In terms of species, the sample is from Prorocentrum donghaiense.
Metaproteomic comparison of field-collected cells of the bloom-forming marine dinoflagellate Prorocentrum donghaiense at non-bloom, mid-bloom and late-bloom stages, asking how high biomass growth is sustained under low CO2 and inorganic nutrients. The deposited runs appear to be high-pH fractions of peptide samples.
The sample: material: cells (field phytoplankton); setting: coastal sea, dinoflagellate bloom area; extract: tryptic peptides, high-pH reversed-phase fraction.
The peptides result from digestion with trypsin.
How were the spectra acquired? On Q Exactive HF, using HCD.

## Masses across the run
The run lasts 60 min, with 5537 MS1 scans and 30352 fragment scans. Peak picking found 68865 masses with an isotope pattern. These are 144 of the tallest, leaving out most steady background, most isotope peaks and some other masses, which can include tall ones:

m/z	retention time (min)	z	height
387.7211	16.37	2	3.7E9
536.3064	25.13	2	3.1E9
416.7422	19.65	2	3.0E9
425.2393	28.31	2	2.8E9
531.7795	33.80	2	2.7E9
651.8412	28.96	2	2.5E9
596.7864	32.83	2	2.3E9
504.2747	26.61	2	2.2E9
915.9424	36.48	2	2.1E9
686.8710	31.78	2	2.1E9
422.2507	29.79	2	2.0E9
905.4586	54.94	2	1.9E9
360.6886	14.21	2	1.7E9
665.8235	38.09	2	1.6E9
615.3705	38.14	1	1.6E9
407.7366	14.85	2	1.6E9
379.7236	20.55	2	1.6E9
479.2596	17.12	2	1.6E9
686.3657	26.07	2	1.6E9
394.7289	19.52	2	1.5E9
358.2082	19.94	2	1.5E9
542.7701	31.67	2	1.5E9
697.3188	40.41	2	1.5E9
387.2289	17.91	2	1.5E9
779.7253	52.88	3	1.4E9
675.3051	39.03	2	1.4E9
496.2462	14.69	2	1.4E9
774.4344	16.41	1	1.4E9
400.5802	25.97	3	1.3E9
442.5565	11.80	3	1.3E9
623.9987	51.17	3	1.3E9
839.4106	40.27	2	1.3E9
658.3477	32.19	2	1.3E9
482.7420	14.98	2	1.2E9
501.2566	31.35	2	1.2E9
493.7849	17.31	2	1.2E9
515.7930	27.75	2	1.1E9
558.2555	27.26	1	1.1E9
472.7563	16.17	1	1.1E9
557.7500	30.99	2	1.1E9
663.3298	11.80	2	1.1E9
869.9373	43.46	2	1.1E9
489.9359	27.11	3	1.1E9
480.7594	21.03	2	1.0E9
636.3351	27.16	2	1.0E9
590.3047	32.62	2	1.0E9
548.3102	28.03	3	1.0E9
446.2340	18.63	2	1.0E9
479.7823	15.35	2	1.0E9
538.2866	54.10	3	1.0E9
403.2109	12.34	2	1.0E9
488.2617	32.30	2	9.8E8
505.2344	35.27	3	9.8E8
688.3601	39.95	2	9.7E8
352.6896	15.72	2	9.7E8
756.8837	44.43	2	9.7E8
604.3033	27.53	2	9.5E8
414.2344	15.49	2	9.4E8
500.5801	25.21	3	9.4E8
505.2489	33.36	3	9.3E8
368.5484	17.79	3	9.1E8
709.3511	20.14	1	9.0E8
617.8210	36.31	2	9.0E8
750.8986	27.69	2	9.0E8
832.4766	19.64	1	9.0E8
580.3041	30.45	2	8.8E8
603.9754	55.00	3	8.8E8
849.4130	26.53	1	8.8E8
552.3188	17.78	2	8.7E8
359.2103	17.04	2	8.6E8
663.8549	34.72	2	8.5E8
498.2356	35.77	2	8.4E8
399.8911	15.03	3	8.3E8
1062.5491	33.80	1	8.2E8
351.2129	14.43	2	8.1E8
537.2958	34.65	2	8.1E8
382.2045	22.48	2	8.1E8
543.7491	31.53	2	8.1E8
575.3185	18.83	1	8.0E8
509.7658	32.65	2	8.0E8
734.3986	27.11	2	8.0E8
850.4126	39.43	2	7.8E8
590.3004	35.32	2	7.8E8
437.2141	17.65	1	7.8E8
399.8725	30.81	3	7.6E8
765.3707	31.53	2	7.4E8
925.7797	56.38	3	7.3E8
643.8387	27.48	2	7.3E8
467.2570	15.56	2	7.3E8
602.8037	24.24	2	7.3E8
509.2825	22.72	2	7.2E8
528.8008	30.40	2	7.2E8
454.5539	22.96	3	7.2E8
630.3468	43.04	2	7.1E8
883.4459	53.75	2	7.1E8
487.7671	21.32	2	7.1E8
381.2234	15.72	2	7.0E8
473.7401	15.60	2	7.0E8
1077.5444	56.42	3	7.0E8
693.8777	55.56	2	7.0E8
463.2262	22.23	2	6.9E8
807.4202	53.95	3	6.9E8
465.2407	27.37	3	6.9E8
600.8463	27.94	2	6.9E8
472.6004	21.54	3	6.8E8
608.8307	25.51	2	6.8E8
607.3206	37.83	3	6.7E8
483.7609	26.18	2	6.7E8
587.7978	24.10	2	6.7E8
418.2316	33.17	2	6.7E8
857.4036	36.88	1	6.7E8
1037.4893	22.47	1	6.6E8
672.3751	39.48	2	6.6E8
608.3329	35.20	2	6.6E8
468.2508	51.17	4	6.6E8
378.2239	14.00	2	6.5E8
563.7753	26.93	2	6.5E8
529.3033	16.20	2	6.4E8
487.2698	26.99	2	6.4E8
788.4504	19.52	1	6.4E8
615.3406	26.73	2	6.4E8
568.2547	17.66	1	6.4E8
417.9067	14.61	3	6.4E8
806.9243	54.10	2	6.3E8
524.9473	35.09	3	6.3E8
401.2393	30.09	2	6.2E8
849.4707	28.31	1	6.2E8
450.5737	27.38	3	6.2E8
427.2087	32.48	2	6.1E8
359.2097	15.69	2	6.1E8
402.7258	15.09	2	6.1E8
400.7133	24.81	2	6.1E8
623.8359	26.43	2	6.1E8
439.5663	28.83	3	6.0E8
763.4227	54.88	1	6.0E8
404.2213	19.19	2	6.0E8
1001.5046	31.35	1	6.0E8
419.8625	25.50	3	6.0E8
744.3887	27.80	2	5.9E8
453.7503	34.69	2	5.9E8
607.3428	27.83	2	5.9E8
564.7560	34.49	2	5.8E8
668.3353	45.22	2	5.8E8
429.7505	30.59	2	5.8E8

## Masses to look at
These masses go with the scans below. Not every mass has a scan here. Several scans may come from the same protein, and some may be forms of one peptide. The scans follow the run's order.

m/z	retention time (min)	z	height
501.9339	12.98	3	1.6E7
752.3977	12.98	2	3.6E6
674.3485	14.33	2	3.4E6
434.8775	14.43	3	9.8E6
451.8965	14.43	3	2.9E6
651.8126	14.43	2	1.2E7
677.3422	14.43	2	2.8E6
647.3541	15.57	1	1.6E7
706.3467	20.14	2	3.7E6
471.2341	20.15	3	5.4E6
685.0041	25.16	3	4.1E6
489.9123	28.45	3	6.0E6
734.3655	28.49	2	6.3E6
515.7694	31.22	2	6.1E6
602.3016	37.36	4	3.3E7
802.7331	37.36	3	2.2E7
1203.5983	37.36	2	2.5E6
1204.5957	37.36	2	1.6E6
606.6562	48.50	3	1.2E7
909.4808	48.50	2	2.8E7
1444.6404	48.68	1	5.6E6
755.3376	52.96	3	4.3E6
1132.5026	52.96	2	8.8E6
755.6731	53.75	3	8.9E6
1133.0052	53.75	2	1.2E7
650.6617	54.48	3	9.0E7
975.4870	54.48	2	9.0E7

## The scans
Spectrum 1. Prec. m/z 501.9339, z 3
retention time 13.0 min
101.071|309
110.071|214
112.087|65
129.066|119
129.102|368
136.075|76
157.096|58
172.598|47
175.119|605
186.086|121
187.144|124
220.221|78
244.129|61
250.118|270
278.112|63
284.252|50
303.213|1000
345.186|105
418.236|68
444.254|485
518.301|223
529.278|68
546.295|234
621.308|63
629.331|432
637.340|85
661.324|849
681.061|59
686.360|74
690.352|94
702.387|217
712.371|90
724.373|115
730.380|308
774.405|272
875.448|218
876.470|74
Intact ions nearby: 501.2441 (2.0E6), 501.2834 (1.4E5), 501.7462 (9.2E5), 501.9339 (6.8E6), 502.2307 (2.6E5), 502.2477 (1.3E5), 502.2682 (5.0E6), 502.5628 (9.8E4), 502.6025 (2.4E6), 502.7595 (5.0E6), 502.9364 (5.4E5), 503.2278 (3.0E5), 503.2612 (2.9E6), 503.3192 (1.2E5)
Possible peptides:
1. RSTVGQTIDQDKR (confident)
Protein: Nucleotidyl transferase domain-containing protein (PCOR1329_LOCUS66667, A0ABN9WIT7, Prorocentrum cordatum)
Peaks accounted for: 101.071 -> immonium Q, 112.087 -> immonium R-NH3, 129.102 -> internal VG-CO, 157.096 -> internal VG, 175.119 -> y1, 186.086 -> internal GQ, 244.129 -> internal DK, 303.213 -> y2, 345.186 -> b3, 418.236 -> y3, 444.254 -> b4, 546.295 -> y4, 629.331 -> b6, 661.324 -> y5, 702.387 -> a7, 712.371 -> b7-H2O, 730.380 -> b7, 774.405 -> y6, 875.448 -> y7

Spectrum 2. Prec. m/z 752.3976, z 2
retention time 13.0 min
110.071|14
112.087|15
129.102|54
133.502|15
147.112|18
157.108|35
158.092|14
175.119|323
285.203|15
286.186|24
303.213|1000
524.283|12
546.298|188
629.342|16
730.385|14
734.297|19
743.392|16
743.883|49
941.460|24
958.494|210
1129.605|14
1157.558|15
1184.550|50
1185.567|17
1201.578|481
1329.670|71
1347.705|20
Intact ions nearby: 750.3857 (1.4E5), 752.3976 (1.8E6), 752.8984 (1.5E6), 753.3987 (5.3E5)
Same neutral mass as scan 1, in a different charge state and at about the same time. The peaks in common include that scan's b6, b7, y1, y2 and y4.
Possible peptides:
1. RSTVGQTIDQDKR (confident)
Protein: Nucleotidyl transferase domain-containing protein (PCOR1329_LOCUS66667, A0ABN9WIT7, Prorocentrum cordatum)
Peaks accounted for: 112.087 -> immonium R-NH3, 157.108 -> y1-H2O, 158.092 -> y1-NH3, 175.119 -> y1, 285.203 -> y2-H2O, 286.186 -> y2-NH3, 303.213 -> y2, 546.298 -> y4, 629.342 -> b6, 730.385 -> b7, 743.392 -> precursor-H2O^2, 743.883 -> precursor-NH3^2, 941.460 -> b9-NH3, 958.494 -> b9, 1184.550 -> b11-NH3, 1201.578 -> b11, 1329.670 -> b12

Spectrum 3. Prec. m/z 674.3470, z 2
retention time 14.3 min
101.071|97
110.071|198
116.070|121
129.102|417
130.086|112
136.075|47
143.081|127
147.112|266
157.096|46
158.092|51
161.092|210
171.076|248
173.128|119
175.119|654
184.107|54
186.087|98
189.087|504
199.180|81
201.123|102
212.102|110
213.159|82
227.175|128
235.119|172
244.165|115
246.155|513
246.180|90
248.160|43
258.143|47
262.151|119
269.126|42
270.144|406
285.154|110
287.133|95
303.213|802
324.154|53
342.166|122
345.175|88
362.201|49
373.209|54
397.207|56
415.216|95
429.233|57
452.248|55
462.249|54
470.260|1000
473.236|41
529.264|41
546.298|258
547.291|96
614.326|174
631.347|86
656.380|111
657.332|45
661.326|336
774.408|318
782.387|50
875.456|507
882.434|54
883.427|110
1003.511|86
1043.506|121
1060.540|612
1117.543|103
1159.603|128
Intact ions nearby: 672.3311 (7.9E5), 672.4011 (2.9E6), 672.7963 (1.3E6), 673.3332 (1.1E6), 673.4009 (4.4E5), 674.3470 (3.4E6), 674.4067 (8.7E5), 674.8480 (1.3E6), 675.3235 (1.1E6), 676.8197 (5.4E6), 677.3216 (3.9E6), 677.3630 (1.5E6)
Relative to scan 1, the neutral mass is about 156.10 Da lighter. The peaks in common include scan 1's y1, y2, y4, y5, y6 and y7. Shifted by that mass: scan 1's b3 to 189.087 (b2 here), b6 to 473.236 (b5 here).
Possible peptides:
1. STVGQTIDQDKR (confident)
Protein: Nucleotidyl transferase domain-containing protein (PCOR1329_LOCUS66667, A0ABN9WIT7, Prorocentrum cordatum)
Peaks accounted for: 101.071 -> immonium Q, 129.102 -> internal VG-CO, 157.096 -> internal VG, 158.092 -> y1-NH3, 161.092 -> a2, 171.076 -> b2-H2O, 173.128 -> internal TV-CO, 175.119 -> y1, 186.087 -> internal GQ, 189.087 -> b2, 201.123 -> internal TV, 258.143 -> internal TVG, 269.126 -> internal GQT-H2O, 270.144 -> b3-H2O, 285.154 -> internal VGQ, 287.133 -> internal GQT, 303.213 -> y2, 345.175 -> b4, 473.236 -> b5, 546.298 -> y4, 661.326 -> y5, 774.408 -> y6, 875.456 -> y7, 1003.511 -> y8, 1043.506 -> y9-NH3, 1060.540 -> y9, 1159.603 -> y10

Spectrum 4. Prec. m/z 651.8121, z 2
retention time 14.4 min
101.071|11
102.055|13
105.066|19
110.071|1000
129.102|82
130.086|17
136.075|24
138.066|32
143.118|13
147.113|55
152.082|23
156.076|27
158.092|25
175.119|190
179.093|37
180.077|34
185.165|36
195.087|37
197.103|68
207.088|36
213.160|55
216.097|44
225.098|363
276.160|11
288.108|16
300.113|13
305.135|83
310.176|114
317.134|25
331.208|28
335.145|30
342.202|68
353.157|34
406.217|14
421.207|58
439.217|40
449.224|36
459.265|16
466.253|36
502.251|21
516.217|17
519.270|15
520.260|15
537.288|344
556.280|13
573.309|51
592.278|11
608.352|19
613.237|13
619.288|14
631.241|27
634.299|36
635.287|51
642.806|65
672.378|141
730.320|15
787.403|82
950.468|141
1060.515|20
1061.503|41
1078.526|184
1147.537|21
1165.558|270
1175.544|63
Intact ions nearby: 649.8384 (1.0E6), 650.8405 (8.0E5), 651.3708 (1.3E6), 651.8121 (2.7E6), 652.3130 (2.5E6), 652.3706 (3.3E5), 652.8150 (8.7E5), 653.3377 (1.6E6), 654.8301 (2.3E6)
Possible peptides:
1. HSQYDVNQGVR (confident)
Protein: Uncharacterized protein (PCOR1329_LOCUS37099, A0ABN9TAG7, Prorocentrum cordatum)
Peaks accounted for: 101.071 -> immonium Q, 110.071 -> immonium H, 136.075 -> immonium Y, 158.092 -> y1-NH3, 175.119 -> y1, 197.103 -> a2, 207.088 -> b2-H2O, 216.097 -> internal SQ, 225.098 -> b2, 331.208 -> y3, 335.145 -> b3-H2O, 353.157 -> b3, 459.265 -> y4, 516.217 -> b4, 556.280 -> y5-NH3, 573.309 -> y5, 613.237 -> b5-H2O, 631.241 -> b5, 642.806 -> precursor-H2O^2, 672.378 -> y6, 730.320 -> b6, 787.403 -> y7, 950.468 -> y8, 1060.515 -> y9-H2O, 1061.503 -> y9-NH3, 1078.526 -> y9, 1147.537 -> y10-H2O, 1165.558 -> y10

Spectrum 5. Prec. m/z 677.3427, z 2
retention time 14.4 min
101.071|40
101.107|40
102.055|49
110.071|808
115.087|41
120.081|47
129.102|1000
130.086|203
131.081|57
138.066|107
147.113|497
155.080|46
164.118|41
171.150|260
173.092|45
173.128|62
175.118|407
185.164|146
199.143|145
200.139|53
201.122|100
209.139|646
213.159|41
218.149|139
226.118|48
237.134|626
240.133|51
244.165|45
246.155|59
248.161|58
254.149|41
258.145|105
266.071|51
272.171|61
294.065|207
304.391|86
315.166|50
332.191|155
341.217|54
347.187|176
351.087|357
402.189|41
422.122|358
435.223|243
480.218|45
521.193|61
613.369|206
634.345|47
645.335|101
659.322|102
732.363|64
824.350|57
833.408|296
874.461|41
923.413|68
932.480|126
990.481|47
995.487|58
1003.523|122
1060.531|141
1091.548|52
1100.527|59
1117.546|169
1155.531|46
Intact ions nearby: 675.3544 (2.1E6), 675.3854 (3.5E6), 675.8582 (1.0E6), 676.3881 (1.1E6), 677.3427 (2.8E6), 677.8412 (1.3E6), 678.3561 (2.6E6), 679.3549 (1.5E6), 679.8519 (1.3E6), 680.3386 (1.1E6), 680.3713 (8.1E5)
Possible peptides:
1. HVQDAGTDVVNAK (confident)
Protein: malate dehydrogenase (PCOR1329_LOCUS67724, A0ABN9WIN2, Prorocentrum cordatum)
Peaks accounted for: 101.071 -> immonium Q, 101.107 -> immonium K, 110.071 -> immonium H, 129.102 -> y1-H2O, 130.086 -> y1-NH3, 147.113 -> y1, 200.139 -> y2-H2O, 201.122 -> y2-NH3, 209.139 -> a2, 218.149 -> y2, 237.134 -> b2, 315.166 -> y3-NH3, 332.191 -> y3, 480.218 -> b4, 824.350 -> b8, 874.461 -> y9, 923.413 -> b9, 1100.527 -> y11-NH3, 1117.546 -> y11

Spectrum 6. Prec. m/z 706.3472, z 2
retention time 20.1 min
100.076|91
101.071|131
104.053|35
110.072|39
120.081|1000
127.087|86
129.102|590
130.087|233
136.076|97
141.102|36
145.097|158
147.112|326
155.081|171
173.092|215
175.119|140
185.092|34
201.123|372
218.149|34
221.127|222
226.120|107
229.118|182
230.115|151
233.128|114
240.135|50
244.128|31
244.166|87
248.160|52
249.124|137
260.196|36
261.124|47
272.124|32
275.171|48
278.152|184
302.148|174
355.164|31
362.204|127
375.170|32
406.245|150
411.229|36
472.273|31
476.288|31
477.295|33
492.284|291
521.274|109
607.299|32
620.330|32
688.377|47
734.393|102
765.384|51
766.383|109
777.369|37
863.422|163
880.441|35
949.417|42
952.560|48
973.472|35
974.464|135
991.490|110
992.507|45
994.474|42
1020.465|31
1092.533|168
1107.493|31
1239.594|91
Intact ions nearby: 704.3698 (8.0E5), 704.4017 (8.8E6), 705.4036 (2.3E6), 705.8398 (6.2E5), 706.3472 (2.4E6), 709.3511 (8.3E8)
Possible peptides:
1. ATFTQENVDKMK (confident)
Protein: Uncharacterized protein (PCOR1329_LOCUS33550, A0ABN9SXL7, Prorocentrum cordatum)
Peaks accounted for: 101.071 -> immonium Q, 104.053 -> immonium M, 120.081 -> immonium F, 129.102 -> y1-H2O, 130.087 -> y1-NH3, 145.097 -> a2, 147.112 -> y1, 155.081 -> b2-H2O, 173.092 -> b2, 221.127 -> internal TF-CO, 244.128 -> internal DK, 249.124 -> internal TF, 261.124 -> y2-NH3, 278.152 -> y2, 302.148 -> b3-H2O, 375.170 -> internal DKM, 406.245 -> y3, 521.274 -> y4, 734.393 -> y6, 863.422 -> y7, 973.472 -> y8-H2O, 974.464 -> y8-NH3, 991.490 -> y8, 1092.533 -> y9, 1239.594 -> y10

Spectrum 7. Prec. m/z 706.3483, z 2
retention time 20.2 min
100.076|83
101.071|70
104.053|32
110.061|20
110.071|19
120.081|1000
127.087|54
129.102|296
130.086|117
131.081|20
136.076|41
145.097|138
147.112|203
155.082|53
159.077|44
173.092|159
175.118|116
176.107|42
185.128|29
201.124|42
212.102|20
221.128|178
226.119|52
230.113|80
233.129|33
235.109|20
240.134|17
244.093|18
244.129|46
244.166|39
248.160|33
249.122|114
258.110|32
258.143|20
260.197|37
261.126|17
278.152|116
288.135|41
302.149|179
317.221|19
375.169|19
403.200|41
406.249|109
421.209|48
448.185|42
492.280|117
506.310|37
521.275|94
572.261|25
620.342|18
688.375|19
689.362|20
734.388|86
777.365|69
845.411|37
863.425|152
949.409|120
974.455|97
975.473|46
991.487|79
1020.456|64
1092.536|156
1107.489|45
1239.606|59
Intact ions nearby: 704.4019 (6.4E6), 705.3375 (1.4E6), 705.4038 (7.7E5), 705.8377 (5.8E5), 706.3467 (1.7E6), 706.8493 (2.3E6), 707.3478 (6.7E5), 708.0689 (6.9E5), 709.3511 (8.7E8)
Same precursor as scan 6 and at about the same time. Recurring here: that scan's y2, y3, y4, y6, y7, y8, y9 and y10.
Possible peptides:
1. ATFTQENVDKMK (confident)
Protein: Uncharacterized protein (PCOR1329_LOCUS33550, A0ABN9SXL7, Prorocentrum cordatum)
Peaks accounted for: 101.071 -> immonium Q, 104.053 -> immonium M, 120.081 -> immonium F, 129.102 -> y1-H2O, 130.086 -> y1-NH3, 145.097 -> a2, 147.112 -> y1, 155.082 -> b2-H2O, 173.092 -> b2, 212.102 -> internal TQ-H2O, 221.128 -> internal TF-CO, 230.113 -> internal TQ, 244.093 -> internal EN, 244.129 -> internal DK, 249.122 -> internal TF, 258.110 -> internal QE, 261.126 -> y2-NH3, 278.152 -> y2, 302.149 -> b3-H2O, 375.169 -> internal DKM, 403.200 -> b4-H2O, 406.249 -> y3, 421.209 -> b4, 521.275 -> y4, 620.342 -> y5, 734.388 -> y6, 845.411 -> y7-H2O, 863.425 -> y7, 974.455 -> y8-NH3, 991.487 -> y8, 1092.536 -> y9, 1239.606 -> y10

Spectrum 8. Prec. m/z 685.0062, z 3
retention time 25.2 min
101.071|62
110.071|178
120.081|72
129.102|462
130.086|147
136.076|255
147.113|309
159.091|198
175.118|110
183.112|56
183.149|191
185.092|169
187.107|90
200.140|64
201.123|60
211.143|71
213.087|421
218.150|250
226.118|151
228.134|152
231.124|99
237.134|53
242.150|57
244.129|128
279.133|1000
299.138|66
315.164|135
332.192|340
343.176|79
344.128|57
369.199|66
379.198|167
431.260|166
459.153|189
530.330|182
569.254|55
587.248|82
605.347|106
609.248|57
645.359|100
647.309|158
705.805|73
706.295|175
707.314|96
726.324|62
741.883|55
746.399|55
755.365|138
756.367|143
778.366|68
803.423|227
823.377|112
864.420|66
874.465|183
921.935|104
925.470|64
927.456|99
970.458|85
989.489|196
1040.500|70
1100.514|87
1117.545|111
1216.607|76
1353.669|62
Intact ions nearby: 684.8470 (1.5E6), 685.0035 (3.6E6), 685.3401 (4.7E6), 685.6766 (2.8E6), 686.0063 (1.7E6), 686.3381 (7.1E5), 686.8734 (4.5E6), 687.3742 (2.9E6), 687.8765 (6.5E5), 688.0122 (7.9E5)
Possible peptides: unassigned

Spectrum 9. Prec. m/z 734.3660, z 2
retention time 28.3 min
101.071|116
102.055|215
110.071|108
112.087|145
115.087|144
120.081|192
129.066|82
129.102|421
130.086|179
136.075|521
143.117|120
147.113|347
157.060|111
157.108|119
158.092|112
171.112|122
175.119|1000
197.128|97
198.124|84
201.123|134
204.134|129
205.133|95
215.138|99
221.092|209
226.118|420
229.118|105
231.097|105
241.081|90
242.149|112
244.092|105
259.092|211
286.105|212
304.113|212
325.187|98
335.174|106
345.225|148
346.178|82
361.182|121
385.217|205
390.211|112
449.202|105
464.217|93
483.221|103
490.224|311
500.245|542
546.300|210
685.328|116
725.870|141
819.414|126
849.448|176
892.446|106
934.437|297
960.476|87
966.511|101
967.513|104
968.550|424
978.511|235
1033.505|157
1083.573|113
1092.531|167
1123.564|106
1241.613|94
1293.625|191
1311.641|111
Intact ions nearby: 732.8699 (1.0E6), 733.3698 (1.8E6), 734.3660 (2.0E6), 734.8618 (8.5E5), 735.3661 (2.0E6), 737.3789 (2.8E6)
Possible peptides:
1. RVTYLVMDEADR (fairly confident)
Protein: Helicase ATP-binding domain-containing protein (PCOR1329_LOCUS73445, A0ABN9X9B1, Prorocentrum cordatum)
Peaks accounted for: 102.055 -> immonium E, 112.087 -> immonium R-NH3, 136.075 -> immonium Y, 157.108 -> y1-H2O, 158.092 -> y1-NH3, 175.119 -> y1, 361.182 -> y3, 490.224 -> y4, 978.511 -> b8, 1293.625 -> b11, 1311.641 -> y11

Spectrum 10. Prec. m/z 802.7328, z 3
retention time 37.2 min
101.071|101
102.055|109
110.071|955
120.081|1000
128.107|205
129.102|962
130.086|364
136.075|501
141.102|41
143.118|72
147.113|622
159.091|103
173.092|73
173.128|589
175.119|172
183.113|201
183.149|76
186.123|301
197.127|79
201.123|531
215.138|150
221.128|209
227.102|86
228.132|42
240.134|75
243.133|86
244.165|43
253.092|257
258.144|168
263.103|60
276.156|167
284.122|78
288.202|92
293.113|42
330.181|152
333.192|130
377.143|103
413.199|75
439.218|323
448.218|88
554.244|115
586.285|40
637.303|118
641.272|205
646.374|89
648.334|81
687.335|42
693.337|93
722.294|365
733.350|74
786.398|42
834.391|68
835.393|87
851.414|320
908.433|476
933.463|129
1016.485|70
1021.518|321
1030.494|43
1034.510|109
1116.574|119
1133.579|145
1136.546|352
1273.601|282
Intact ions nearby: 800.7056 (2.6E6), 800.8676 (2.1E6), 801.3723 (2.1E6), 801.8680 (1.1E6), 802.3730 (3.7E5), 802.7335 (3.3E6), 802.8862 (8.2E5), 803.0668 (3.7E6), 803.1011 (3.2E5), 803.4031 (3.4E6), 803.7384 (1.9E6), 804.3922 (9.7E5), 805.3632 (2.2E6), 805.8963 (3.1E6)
Possible peptides:
1. VTFGKDGVETVHDLGPLSDYEK (confident)
Protein: malate dehydrogenase (PCOR1329_LOCUS30195, A0ABN9SJY1, Prorocentrum cordatum)
Peaks accounted for: 102.055 -> immonium E, 110.071 -> immonium H, 120.081 -> immonium F, 129.102 -> y1-H2O, 130.086 -> y1-NH3, 136.075 -> immonium Y, 147.113 -> y1, 173.128 -> a2, 183.113 -> b2-H2O, 186.123 -> internal GK, 201.123 -> b2, 253.092 -> internal HD, 258.144 -> y2-H2O, 276.156 -> y2, 293.113 -> internal YE, 330.181 -> b3-H2O, 333.192 -> internal FGK, 413.199 -> internal PLSD, 439.218 -> y3, 448.218 -> internal FGKD, 554.244 -> y4, 637.303 -> y11^2, 641.272 -> y5, 648.334 -> b6, 693.337 -> b13^2, 834.391 -> y7-NH3, 851.414 -> y7, 908.433 -> y8, 933.463 -> b9, 1021.518 -> y9, 1034.510 -> b10, 1133.579 -> b11, 1136.546 -> y10, 1273.601 -> y11

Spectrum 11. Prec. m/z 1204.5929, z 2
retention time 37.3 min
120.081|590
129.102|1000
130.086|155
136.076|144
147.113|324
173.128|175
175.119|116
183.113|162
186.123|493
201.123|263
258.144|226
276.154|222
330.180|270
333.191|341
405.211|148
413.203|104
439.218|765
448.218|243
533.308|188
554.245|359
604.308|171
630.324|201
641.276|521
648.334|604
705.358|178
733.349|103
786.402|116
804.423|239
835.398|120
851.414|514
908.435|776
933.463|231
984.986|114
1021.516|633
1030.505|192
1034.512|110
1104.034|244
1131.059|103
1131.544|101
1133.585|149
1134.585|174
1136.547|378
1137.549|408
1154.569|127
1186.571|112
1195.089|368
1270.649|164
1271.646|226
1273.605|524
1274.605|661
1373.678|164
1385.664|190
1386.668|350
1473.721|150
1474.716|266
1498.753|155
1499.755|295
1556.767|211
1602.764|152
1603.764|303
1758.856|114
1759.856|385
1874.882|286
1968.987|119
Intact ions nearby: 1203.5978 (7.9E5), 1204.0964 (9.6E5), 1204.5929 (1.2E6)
Possible peptides:
1. VTFGKDGVETVHDLGPLSDYEK isolated at M+2 (confident)
Protein: malate dehydrogenase (PCOR1329_LOCUS30195, A0ABN9SJY1, Prorocentrum cordatum)
Peaks accounted for: 120.081 -> immonium F, 129.102 -> y1-H2O, 130.086 -> y1-NH3, 136.076 -> immonium Y, 147.113 -> y1, 173.128 -> a2, 183.113 -> b2-H2O, 186.123 -> internal GK, 201.123 -> b2, 258.144 -> y2-H2O, 276.154 -> y2, 330.180 -> b3-H2O, 333.191 -> internal FGK, 405.211 -> b4, 413.203 -> internal PLSD, 439.218 -> y3, 448.218 -> internal FGKD, 533.308 -> b5, 554.245 -> y4, 630.324 -> b6-H2O, 641.276 -> y5, 648.334 -> b6, 705.358 -> b7, 804.423 -> b8, 851.414 -> y7, 908.435 -> y8, 933.463 -> b9, 1021.516 -> y9, 1034.512 -> b10, 1133.585 -> b11, 1134.585 -> b11 M+1, 1136.547 -> y10, 1137.549 -> y10 M+1, 1195.089 -> precursor-NH3^2, 1270.649 -> b12, 1271.646 -> b12 M+1, 1273.605 -> y11, 1274.605 -> y11 M+1, 1385.664 -> b13, 1386.668 -> b13 M+1, 1473.721 -> y13, 1474.716 -> y13 M+1, 1498.753 -> b14, 1499.755 -> b14 M+1, 1602.764 -> y14, 1603.764 -> y14 M+1, 1758.856 -> y16, 1759.856 -> y16 M+1

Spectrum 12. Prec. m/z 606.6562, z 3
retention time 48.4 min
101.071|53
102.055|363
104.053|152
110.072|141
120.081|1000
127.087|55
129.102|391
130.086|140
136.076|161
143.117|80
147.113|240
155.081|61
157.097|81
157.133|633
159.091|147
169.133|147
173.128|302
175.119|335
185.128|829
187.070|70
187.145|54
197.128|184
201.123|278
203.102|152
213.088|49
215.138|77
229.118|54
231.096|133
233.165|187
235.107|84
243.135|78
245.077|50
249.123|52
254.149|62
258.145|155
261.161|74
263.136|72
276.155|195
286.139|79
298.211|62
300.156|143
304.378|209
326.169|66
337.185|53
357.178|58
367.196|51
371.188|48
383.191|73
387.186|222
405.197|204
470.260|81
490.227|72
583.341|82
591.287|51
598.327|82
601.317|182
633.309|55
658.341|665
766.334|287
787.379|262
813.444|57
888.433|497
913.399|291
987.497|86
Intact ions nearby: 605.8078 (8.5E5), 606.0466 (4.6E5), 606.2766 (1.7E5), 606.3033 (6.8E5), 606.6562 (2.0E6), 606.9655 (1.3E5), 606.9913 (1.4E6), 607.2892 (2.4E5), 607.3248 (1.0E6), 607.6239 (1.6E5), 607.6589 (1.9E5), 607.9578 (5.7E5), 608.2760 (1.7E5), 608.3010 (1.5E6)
Possible peptides:
1. LAVGELFTVTEGPVEEK (confident)
Protein: Uncharacterized protein (PCOR1329_LOCUS28086, A0ABN9SAM1, Prorocentrum cordatum)
Peaks accounted for: 102.055 -> immonium E, 120.081 -> immonium F, 127.087 -> internal GP-CO, 129.102 -> y1-H2O, 130.086 -> y1-NH3, 147.113 -> y1, 155.081 -> internal GP, 157.097 -> internal VG, 157.133 -> a2, 169.133 -> internal PV-CO, 173.128 -> internal TV-CO, 185.128 -> b2, 187.070 -> internal GE, 197.128 -> internal PV, 201.123 -> internal TV, 203.102 -> y3^2, 213.088 -> internal TE-H2O, 215.138 -> internal EL-CO, 229.118 -> internal VE, 231.096 -> internal TE, 233.165 -> internal LF-CO, 243.135 -> internal EL, 249.123 -> internal FT, 254.149 -> internal GPV, 258.145 -> y2-H2O, 261.161 -> internal LF, 276.155 -> y2, 286.139 -> internal VGE, 300.156 -> internal GEL, 326.169 -> internal PVE, 357.178 -> internal AVGE, 383.191 -> internal EGPV, 387.186 -> y3-H2O, 405.197 -> y3, 470.260 -> b5, 583.341 -> b6, 601.317 -> y5, 658.341 -> y6, 787.379 -> y7, 813.444 -> b8-H2O, 888.433 -> y8, 987.497 -> y9

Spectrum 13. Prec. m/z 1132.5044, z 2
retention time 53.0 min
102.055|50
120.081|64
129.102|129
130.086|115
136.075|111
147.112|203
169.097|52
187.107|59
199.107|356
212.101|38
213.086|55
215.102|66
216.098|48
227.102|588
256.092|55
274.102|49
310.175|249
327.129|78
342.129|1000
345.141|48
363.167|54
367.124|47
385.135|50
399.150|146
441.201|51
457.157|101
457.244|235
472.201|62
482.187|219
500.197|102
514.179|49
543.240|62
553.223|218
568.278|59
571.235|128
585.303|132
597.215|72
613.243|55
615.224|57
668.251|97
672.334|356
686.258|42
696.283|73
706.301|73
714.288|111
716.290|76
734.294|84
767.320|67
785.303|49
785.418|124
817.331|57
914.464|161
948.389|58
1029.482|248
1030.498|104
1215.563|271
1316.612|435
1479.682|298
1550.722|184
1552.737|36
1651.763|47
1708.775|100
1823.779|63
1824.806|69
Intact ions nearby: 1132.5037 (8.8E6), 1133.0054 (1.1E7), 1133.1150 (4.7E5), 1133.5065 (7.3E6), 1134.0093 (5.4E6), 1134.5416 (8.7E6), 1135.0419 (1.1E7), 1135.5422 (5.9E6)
Possible peptides:
1. VDPEDGTAYTWDELSQFYK (confident)
Protein: a variant or close relative of malate dehydrogenase (PCOR1329_LOCUS67724, A0ABN9WIN2, Prorocentrum cordatum)
Peaks accounted for: 102.055 -> immonium E, 120.081 -> immonium F, 129.102 -> y1-H2O, 130.086 -> y1-NH3, 136.075 -> immonium Y, 147.112 -> y1, 187.107 -> a2, 199.107 -> internal PE-CO, 213.086 -> internal DP, 215.102 -> b2, 216.098 -> internal SQ, 227.102 -> internal PE, 256.092 -> internal DGT-H2O, 274.102 -> internal DGT, 310.175 -> y2, 342.129 -> internal DPE, 345.141 -> internal DGTA, 363.167 -> internal SQF, 399.150 -> internal PEDG, 441.201 -> b4, 457.157 -> internal DPED, 457.244 -> y3, 500.197 -> internal PEDGT, 568.278 -> y4-NH3, 571.235 -> internal PEDGTA, 585.303 -> y4, 613.243 -> b6, 672.334 -> y5, 696.283 -> b7-H2O, 714.288 -> b7, 767.320 -> b8-H2O, 785.418 -> y6, 914.464 -> y7, 948.389 -> b9, 1029.482 -> y8, 1215.563 -> y9, 1316.612 -> y10, 1479.682 -> y11, 1550.722 -> y12, 1651.763 -> y13, 1708.775 -> y14, 1823.779 -> y15

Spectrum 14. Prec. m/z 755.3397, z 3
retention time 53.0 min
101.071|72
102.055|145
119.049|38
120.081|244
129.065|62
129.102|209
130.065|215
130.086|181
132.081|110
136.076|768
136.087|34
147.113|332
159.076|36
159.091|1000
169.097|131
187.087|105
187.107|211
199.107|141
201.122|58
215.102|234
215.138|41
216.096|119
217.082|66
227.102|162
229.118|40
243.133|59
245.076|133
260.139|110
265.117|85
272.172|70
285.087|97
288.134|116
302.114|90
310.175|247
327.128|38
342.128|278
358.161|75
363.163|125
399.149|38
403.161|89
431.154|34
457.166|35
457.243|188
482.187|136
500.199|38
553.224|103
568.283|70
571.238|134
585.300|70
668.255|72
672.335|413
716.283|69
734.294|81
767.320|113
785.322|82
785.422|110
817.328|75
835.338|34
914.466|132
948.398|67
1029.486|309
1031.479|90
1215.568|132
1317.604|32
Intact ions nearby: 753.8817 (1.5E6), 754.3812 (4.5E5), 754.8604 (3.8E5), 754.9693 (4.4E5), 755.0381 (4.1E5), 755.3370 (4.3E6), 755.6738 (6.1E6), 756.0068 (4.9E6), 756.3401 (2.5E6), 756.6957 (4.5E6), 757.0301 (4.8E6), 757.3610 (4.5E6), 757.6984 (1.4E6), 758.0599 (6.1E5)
Same neutral mass as scan 13, in a different charge state and at about the same time. The peaks in common include that scan's y2, y3, y4, y5, y6, y7, y8 and y9.
Possible peptides:
1. VDPEDGTAYTWDELSQFYK (confident)
Protein: a variant or close relative of malate dehydrogenase (PCOR1329_LOCUS67724, A0ABN9WIN2, Prorocentrum cordatum)
Peaks accounted for: 101.071 -> immonium Q, 102.055 -> immonium E, 120.081 -> immonium F, 129.102 -> y1-H2O, 130.086 -> y1-NH3, 136.076 -> immonium Y, 147.113 -> y1, 159.076 -> internal GT, 159.091 -> immonium W, 187.107 -> a2, 199.107 -> internal PE-CO, 201.122 -> internal LS, 215.102 -> b2, 215.138 -> internal EL-CO, 216.096 -> internal SQ, 217.082 -> internal ED-CO, 227.102 -> internal PE, 243.133 -> internal EL, 245.076 -> internal ED, 260.139 -> internal TW-CO, 265.117 -> internal YT, 288.134 -> internal TW, 302.114 -> internal WD, 310.175 -> y2, 342.128 -> internal DPE, 358.161 -> internal DEL, 363.163 -> internal SQF, 399.149 -> internal PEDG, 403.161 -> internal TWD, 431.154 -> internal WDE, 457.243 -> y3, 500.199 -> internal PEDGT, 571.238 -> internal PEDGTA, 585.300 -> y4, 672.335 -> y5, 767.320 -> b8-H2O, 785.322 -> b8, 785.422 -> y6, 914.466 -> y7, 948.398 -> b9, 1029.486 -> y8, 1215.568 -> y9

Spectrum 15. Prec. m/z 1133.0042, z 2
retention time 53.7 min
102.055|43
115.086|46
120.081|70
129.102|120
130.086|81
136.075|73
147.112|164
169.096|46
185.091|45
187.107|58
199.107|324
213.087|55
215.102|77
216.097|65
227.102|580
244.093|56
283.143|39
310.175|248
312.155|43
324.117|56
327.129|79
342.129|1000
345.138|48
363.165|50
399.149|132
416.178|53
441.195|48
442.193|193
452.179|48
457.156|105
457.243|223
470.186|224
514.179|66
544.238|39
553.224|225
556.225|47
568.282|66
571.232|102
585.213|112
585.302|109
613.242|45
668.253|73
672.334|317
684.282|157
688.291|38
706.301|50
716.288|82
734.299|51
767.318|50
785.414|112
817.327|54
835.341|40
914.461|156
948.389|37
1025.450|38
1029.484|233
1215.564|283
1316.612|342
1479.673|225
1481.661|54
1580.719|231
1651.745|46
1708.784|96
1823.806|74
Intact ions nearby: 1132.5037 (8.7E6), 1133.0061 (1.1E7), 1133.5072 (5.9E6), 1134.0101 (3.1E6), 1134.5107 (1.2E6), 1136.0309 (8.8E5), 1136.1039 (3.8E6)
Possible peptides:
1. VDPEDGTAYTWDELSQFYK isolated at M+1 (fairly confident)
2. VDPEDGATYTWDELSQFYK isolated at M+1 (doubtful)
These differ by one swap of neighbours.
Protein: a variant or close relative of malate dehydrogenase (PCOR1329_LOCUS67724, A0ABN9WIN2, Prorocentrum cordatum)
Peaks accounted for (best match): 102.055 -> immonium E, 120.081 -> immonium F, 129.102 -> y1-H2O, 130.086 -> y1-NH3, 136.075 -> immonium Y, 147.112 -> y1, 185.091 -> internal DP-CO, 187.107 -> a2, 199.107 -> internal PE-CO, 213.087 -> internal DP, 215.102 -> b2, 216.097 -> internal SQ, 227.102 -> internal PE, 310.175 -> y2, 312.155 -> b3, 324.117 -> internal DPE-H2O, 342.129 -> internal DPE, 345.138 -> internal DGTA, 363.165 -> internal SQF, 399.149 -> internal PEDG, 441.195 -> b4, 457.156 -> internal DPED, 457.243 -> y3, 544.238 -> internal WDEL, 556.225 -> b5, 568.282 -> y4-NH3, 571.232 -> internal PEDGTA, 585.302 -> y4, 613.242 -> b6, 672.334 -> y5, 767.318 -> b8-H2O, 785.414 -> y6, 914.461 -> y7, 948.389 -> b9, 1025.450 -> y17^2, 1029.484 -> y8, 1215.564 -> y9, 1316.612 -> y10, 1479.673 -> y11, 1651.745 -> y13, 1708.784 -> y14, 1823.806 -> y15

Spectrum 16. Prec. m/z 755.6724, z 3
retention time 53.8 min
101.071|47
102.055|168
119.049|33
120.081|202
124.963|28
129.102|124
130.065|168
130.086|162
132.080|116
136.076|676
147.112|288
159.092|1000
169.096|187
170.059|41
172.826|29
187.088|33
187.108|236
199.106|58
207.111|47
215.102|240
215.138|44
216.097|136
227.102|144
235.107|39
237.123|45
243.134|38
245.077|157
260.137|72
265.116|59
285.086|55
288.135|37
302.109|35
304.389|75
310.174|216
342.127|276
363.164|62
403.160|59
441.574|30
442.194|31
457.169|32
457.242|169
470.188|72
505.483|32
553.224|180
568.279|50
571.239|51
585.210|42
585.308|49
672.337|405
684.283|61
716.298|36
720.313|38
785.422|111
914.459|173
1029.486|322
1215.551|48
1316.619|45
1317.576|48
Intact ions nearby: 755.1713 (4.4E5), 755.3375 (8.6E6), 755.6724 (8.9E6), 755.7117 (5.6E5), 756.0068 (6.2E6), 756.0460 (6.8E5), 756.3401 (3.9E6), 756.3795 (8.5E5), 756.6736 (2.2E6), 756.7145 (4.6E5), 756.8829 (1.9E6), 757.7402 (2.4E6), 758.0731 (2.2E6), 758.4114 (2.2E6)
Possible peptides:
1. VDPEDGTAYTWDELSQFYK isolated at M+1 (confident)
Protein: a variant or close relative of malate dehydrogenase (PCOR1329_LOCUS67724, A0ABN9WIN2, Prorocentrum cordatum)
Peaks accounted for: 101.071 -> immonium Q, 102.055 -> immonium E, 120.081 -> immonium F, 129.102 -> y1-H2O, 130.086 -> y1-NH3, 136.076 -> immonium Y, 147.112 -> y1, 159.092 -> immonium W, 187.108 -> a2, 199.106 -> internal PE-CO, 207.111 -> internal AY-CO, 215.102 -> b2, 215.138 -> internal EL-CO, 216.097 -> internal SQ, 227.102 -> internal PE, 235.107 -> internal AY, 237.123 -> internal YT-CO, 243.134 -> internal EL, 245.077 -> internal ED, 260.137 -> internal TW-CO, 265.116 -> internal YT, 288.135 -> internal TW, 310.174 -> y2, 342.127 -> internal DPE, 363.164 -> internal SQF, 403.160 -> internal TWD, 457.242 -> y3, 568.279 -> y4-NH3, 585.308 -> y4, 672.337 -> y5, 785.422 -> y6, 914.459 -> y7, 1029.486 -> y8, 1215.551 -> y9, 1316.619 -> y10

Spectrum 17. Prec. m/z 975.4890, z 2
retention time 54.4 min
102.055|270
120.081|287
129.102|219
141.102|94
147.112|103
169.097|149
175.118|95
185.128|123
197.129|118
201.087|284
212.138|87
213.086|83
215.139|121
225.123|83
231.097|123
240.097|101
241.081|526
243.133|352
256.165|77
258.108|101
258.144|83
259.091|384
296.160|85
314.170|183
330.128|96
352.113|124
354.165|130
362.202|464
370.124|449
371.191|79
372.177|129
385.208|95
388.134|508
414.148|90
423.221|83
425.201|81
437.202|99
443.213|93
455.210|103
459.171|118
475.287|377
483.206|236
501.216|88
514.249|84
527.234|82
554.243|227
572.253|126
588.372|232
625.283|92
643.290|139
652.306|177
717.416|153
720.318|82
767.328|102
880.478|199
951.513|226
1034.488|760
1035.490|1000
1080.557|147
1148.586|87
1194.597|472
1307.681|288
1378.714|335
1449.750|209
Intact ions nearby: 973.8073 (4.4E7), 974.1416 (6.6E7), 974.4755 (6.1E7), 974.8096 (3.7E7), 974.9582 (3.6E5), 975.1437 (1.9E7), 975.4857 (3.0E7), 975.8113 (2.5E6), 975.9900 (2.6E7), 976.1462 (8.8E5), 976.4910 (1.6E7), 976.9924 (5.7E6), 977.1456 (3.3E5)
Possible peptides: unidentified

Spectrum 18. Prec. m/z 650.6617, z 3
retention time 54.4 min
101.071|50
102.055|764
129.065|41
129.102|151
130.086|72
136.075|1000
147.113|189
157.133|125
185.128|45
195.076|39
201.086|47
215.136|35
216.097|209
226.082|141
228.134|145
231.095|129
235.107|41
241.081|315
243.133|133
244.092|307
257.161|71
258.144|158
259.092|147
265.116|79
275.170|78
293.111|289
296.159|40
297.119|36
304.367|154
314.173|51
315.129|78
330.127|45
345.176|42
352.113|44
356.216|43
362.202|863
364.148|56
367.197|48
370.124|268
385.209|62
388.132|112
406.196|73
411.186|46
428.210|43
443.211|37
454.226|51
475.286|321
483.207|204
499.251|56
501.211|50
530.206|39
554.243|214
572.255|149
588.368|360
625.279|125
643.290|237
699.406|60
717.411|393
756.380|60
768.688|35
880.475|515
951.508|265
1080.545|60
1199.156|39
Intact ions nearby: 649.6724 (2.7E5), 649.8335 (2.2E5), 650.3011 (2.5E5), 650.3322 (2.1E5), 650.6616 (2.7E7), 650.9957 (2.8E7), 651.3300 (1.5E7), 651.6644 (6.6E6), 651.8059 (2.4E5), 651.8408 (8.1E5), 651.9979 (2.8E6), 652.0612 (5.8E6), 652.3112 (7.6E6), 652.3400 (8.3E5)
Possible peptides: none found

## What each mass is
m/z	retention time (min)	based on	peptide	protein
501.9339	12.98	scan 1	RSTVGQTIDQDKR	Nucleotidyl transferase domain-containing protein (A0ABN9WIT7)
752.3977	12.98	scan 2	RSTVGQTIDQDKR	Nucleotidyl transferase domain-containing protein (A0ABN9WIT7)
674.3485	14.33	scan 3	STVGQTIDQDKR	Nucleotidyl transferase domain-containing protein (A0ABN9WIT7)
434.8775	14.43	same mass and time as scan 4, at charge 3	HSQYDVNQGVR	Uncharacterized protein (A0ABN9TAG7)
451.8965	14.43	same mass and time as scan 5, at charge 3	HVQDAGTDVVNAK	malate dehydrogenase (A0ABN9WIN2)
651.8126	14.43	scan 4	HSQYDVNQGVR	Uncharacterized protein (A0ABN9TAG7)
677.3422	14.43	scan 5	HVQDAGTDVVNAK	malate dehydrogenase (A0ABN9WIN2)
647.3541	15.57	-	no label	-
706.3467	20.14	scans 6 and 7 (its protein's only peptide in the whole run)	ATFTQENVDKMK	Uncharacterized protein (A0ABN9SXL7) (rests on one peptide)
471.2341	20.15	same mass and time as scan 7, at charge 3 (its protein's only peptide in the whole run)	ATFTQENVDKMK	Uncharacterized protein (A0ABN9SXL7) (rests on one peptide)
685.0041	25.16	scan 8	no label	-
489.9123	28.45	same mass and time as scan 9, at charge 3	RVTYLVMDEADR	Helicase ATP-binding domain-containing protein (A0ABN9X9B1)
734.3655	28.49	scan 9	RVTYLVMDEADR	Helicase ATP-binding domain-containing protein (A0ABN9X9B1)
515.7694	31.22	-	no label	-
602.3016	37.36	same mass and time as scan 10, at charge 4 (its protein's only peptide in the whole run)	VTFGKDGVETVHDLGPLSDYEK	malate dehydrogenase (A0ABN9SJY1) (rests on one peptide)
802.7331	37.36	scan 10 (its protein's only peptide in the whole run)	VTFGKDGVETVHDLGPLSDYEK	malate dehydrogenase (A0ABN9SJY1) (rests on one peptide)
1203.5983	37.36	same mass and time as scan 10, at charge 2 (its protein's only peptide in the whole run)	VTFGKDGVETVHDLGPLSDYEK	malate dehydrogenase (A0ABN9SJY1) (rests on one peptide)
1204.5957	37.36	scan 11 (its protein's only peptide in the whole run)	VTFGKDGVETVHDLGPLSDYEK isolated at M+2	malate dehydrogenase (A0ABN9SJY1) (rests on one peptide)
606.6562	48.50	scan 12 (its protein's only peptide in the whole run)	LAVGELFTVTEGPVEEK	Uncharacterized protein (A0ABN9SAM1) (rests on one peptide)
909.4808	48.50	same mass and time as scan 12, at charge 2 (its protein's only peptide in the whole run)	LAVGELFTVTEGPVEEK	Uncharacterized protein (A0ABN9SAM1) (rests on one peptide)
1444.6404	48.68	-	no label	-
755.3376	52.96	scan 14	VDPEDGTAYTWDELSQFYK	a variant or close relative of malate dehydrogenase (A0ABN9WIN2)
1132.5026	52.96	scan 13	VDPEDGTAYTWDELSQFYK	a variant or close relative of malate dehydrogenase (A0ABN9WIN2)
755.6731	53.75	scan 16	VDPEDGTAYTWDELSQFYK isolated at M+1	a variant or close relative of malate dehydrogenase (A0ABN9WIN2)
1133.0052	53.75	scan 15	VDPEDGTAYTWDELSQFYK isolated at M+1	a variant or close relative of malate dehydrogenase (A0ABN9WIN2)
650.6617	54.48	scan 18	no label	-
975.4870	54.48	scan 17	no label	-

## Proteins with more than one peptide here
- Scans 1, 2 and 3: 2 peptides of Nucleotidyl transferase domain-containing protein (PCOR1329_LOCUS66667, A0ABN9WIT7, Prorocentrum cordatum). These scans cover residues 284-296 of its 358 residues.
- Scans 5, 13, 14, 15 and 16: 2 peptides of malate dehydrogenase (PCOR1329_LOCUS67724, A0ABN9WIN2, Prorocentrum cordatum) or of its close relatives.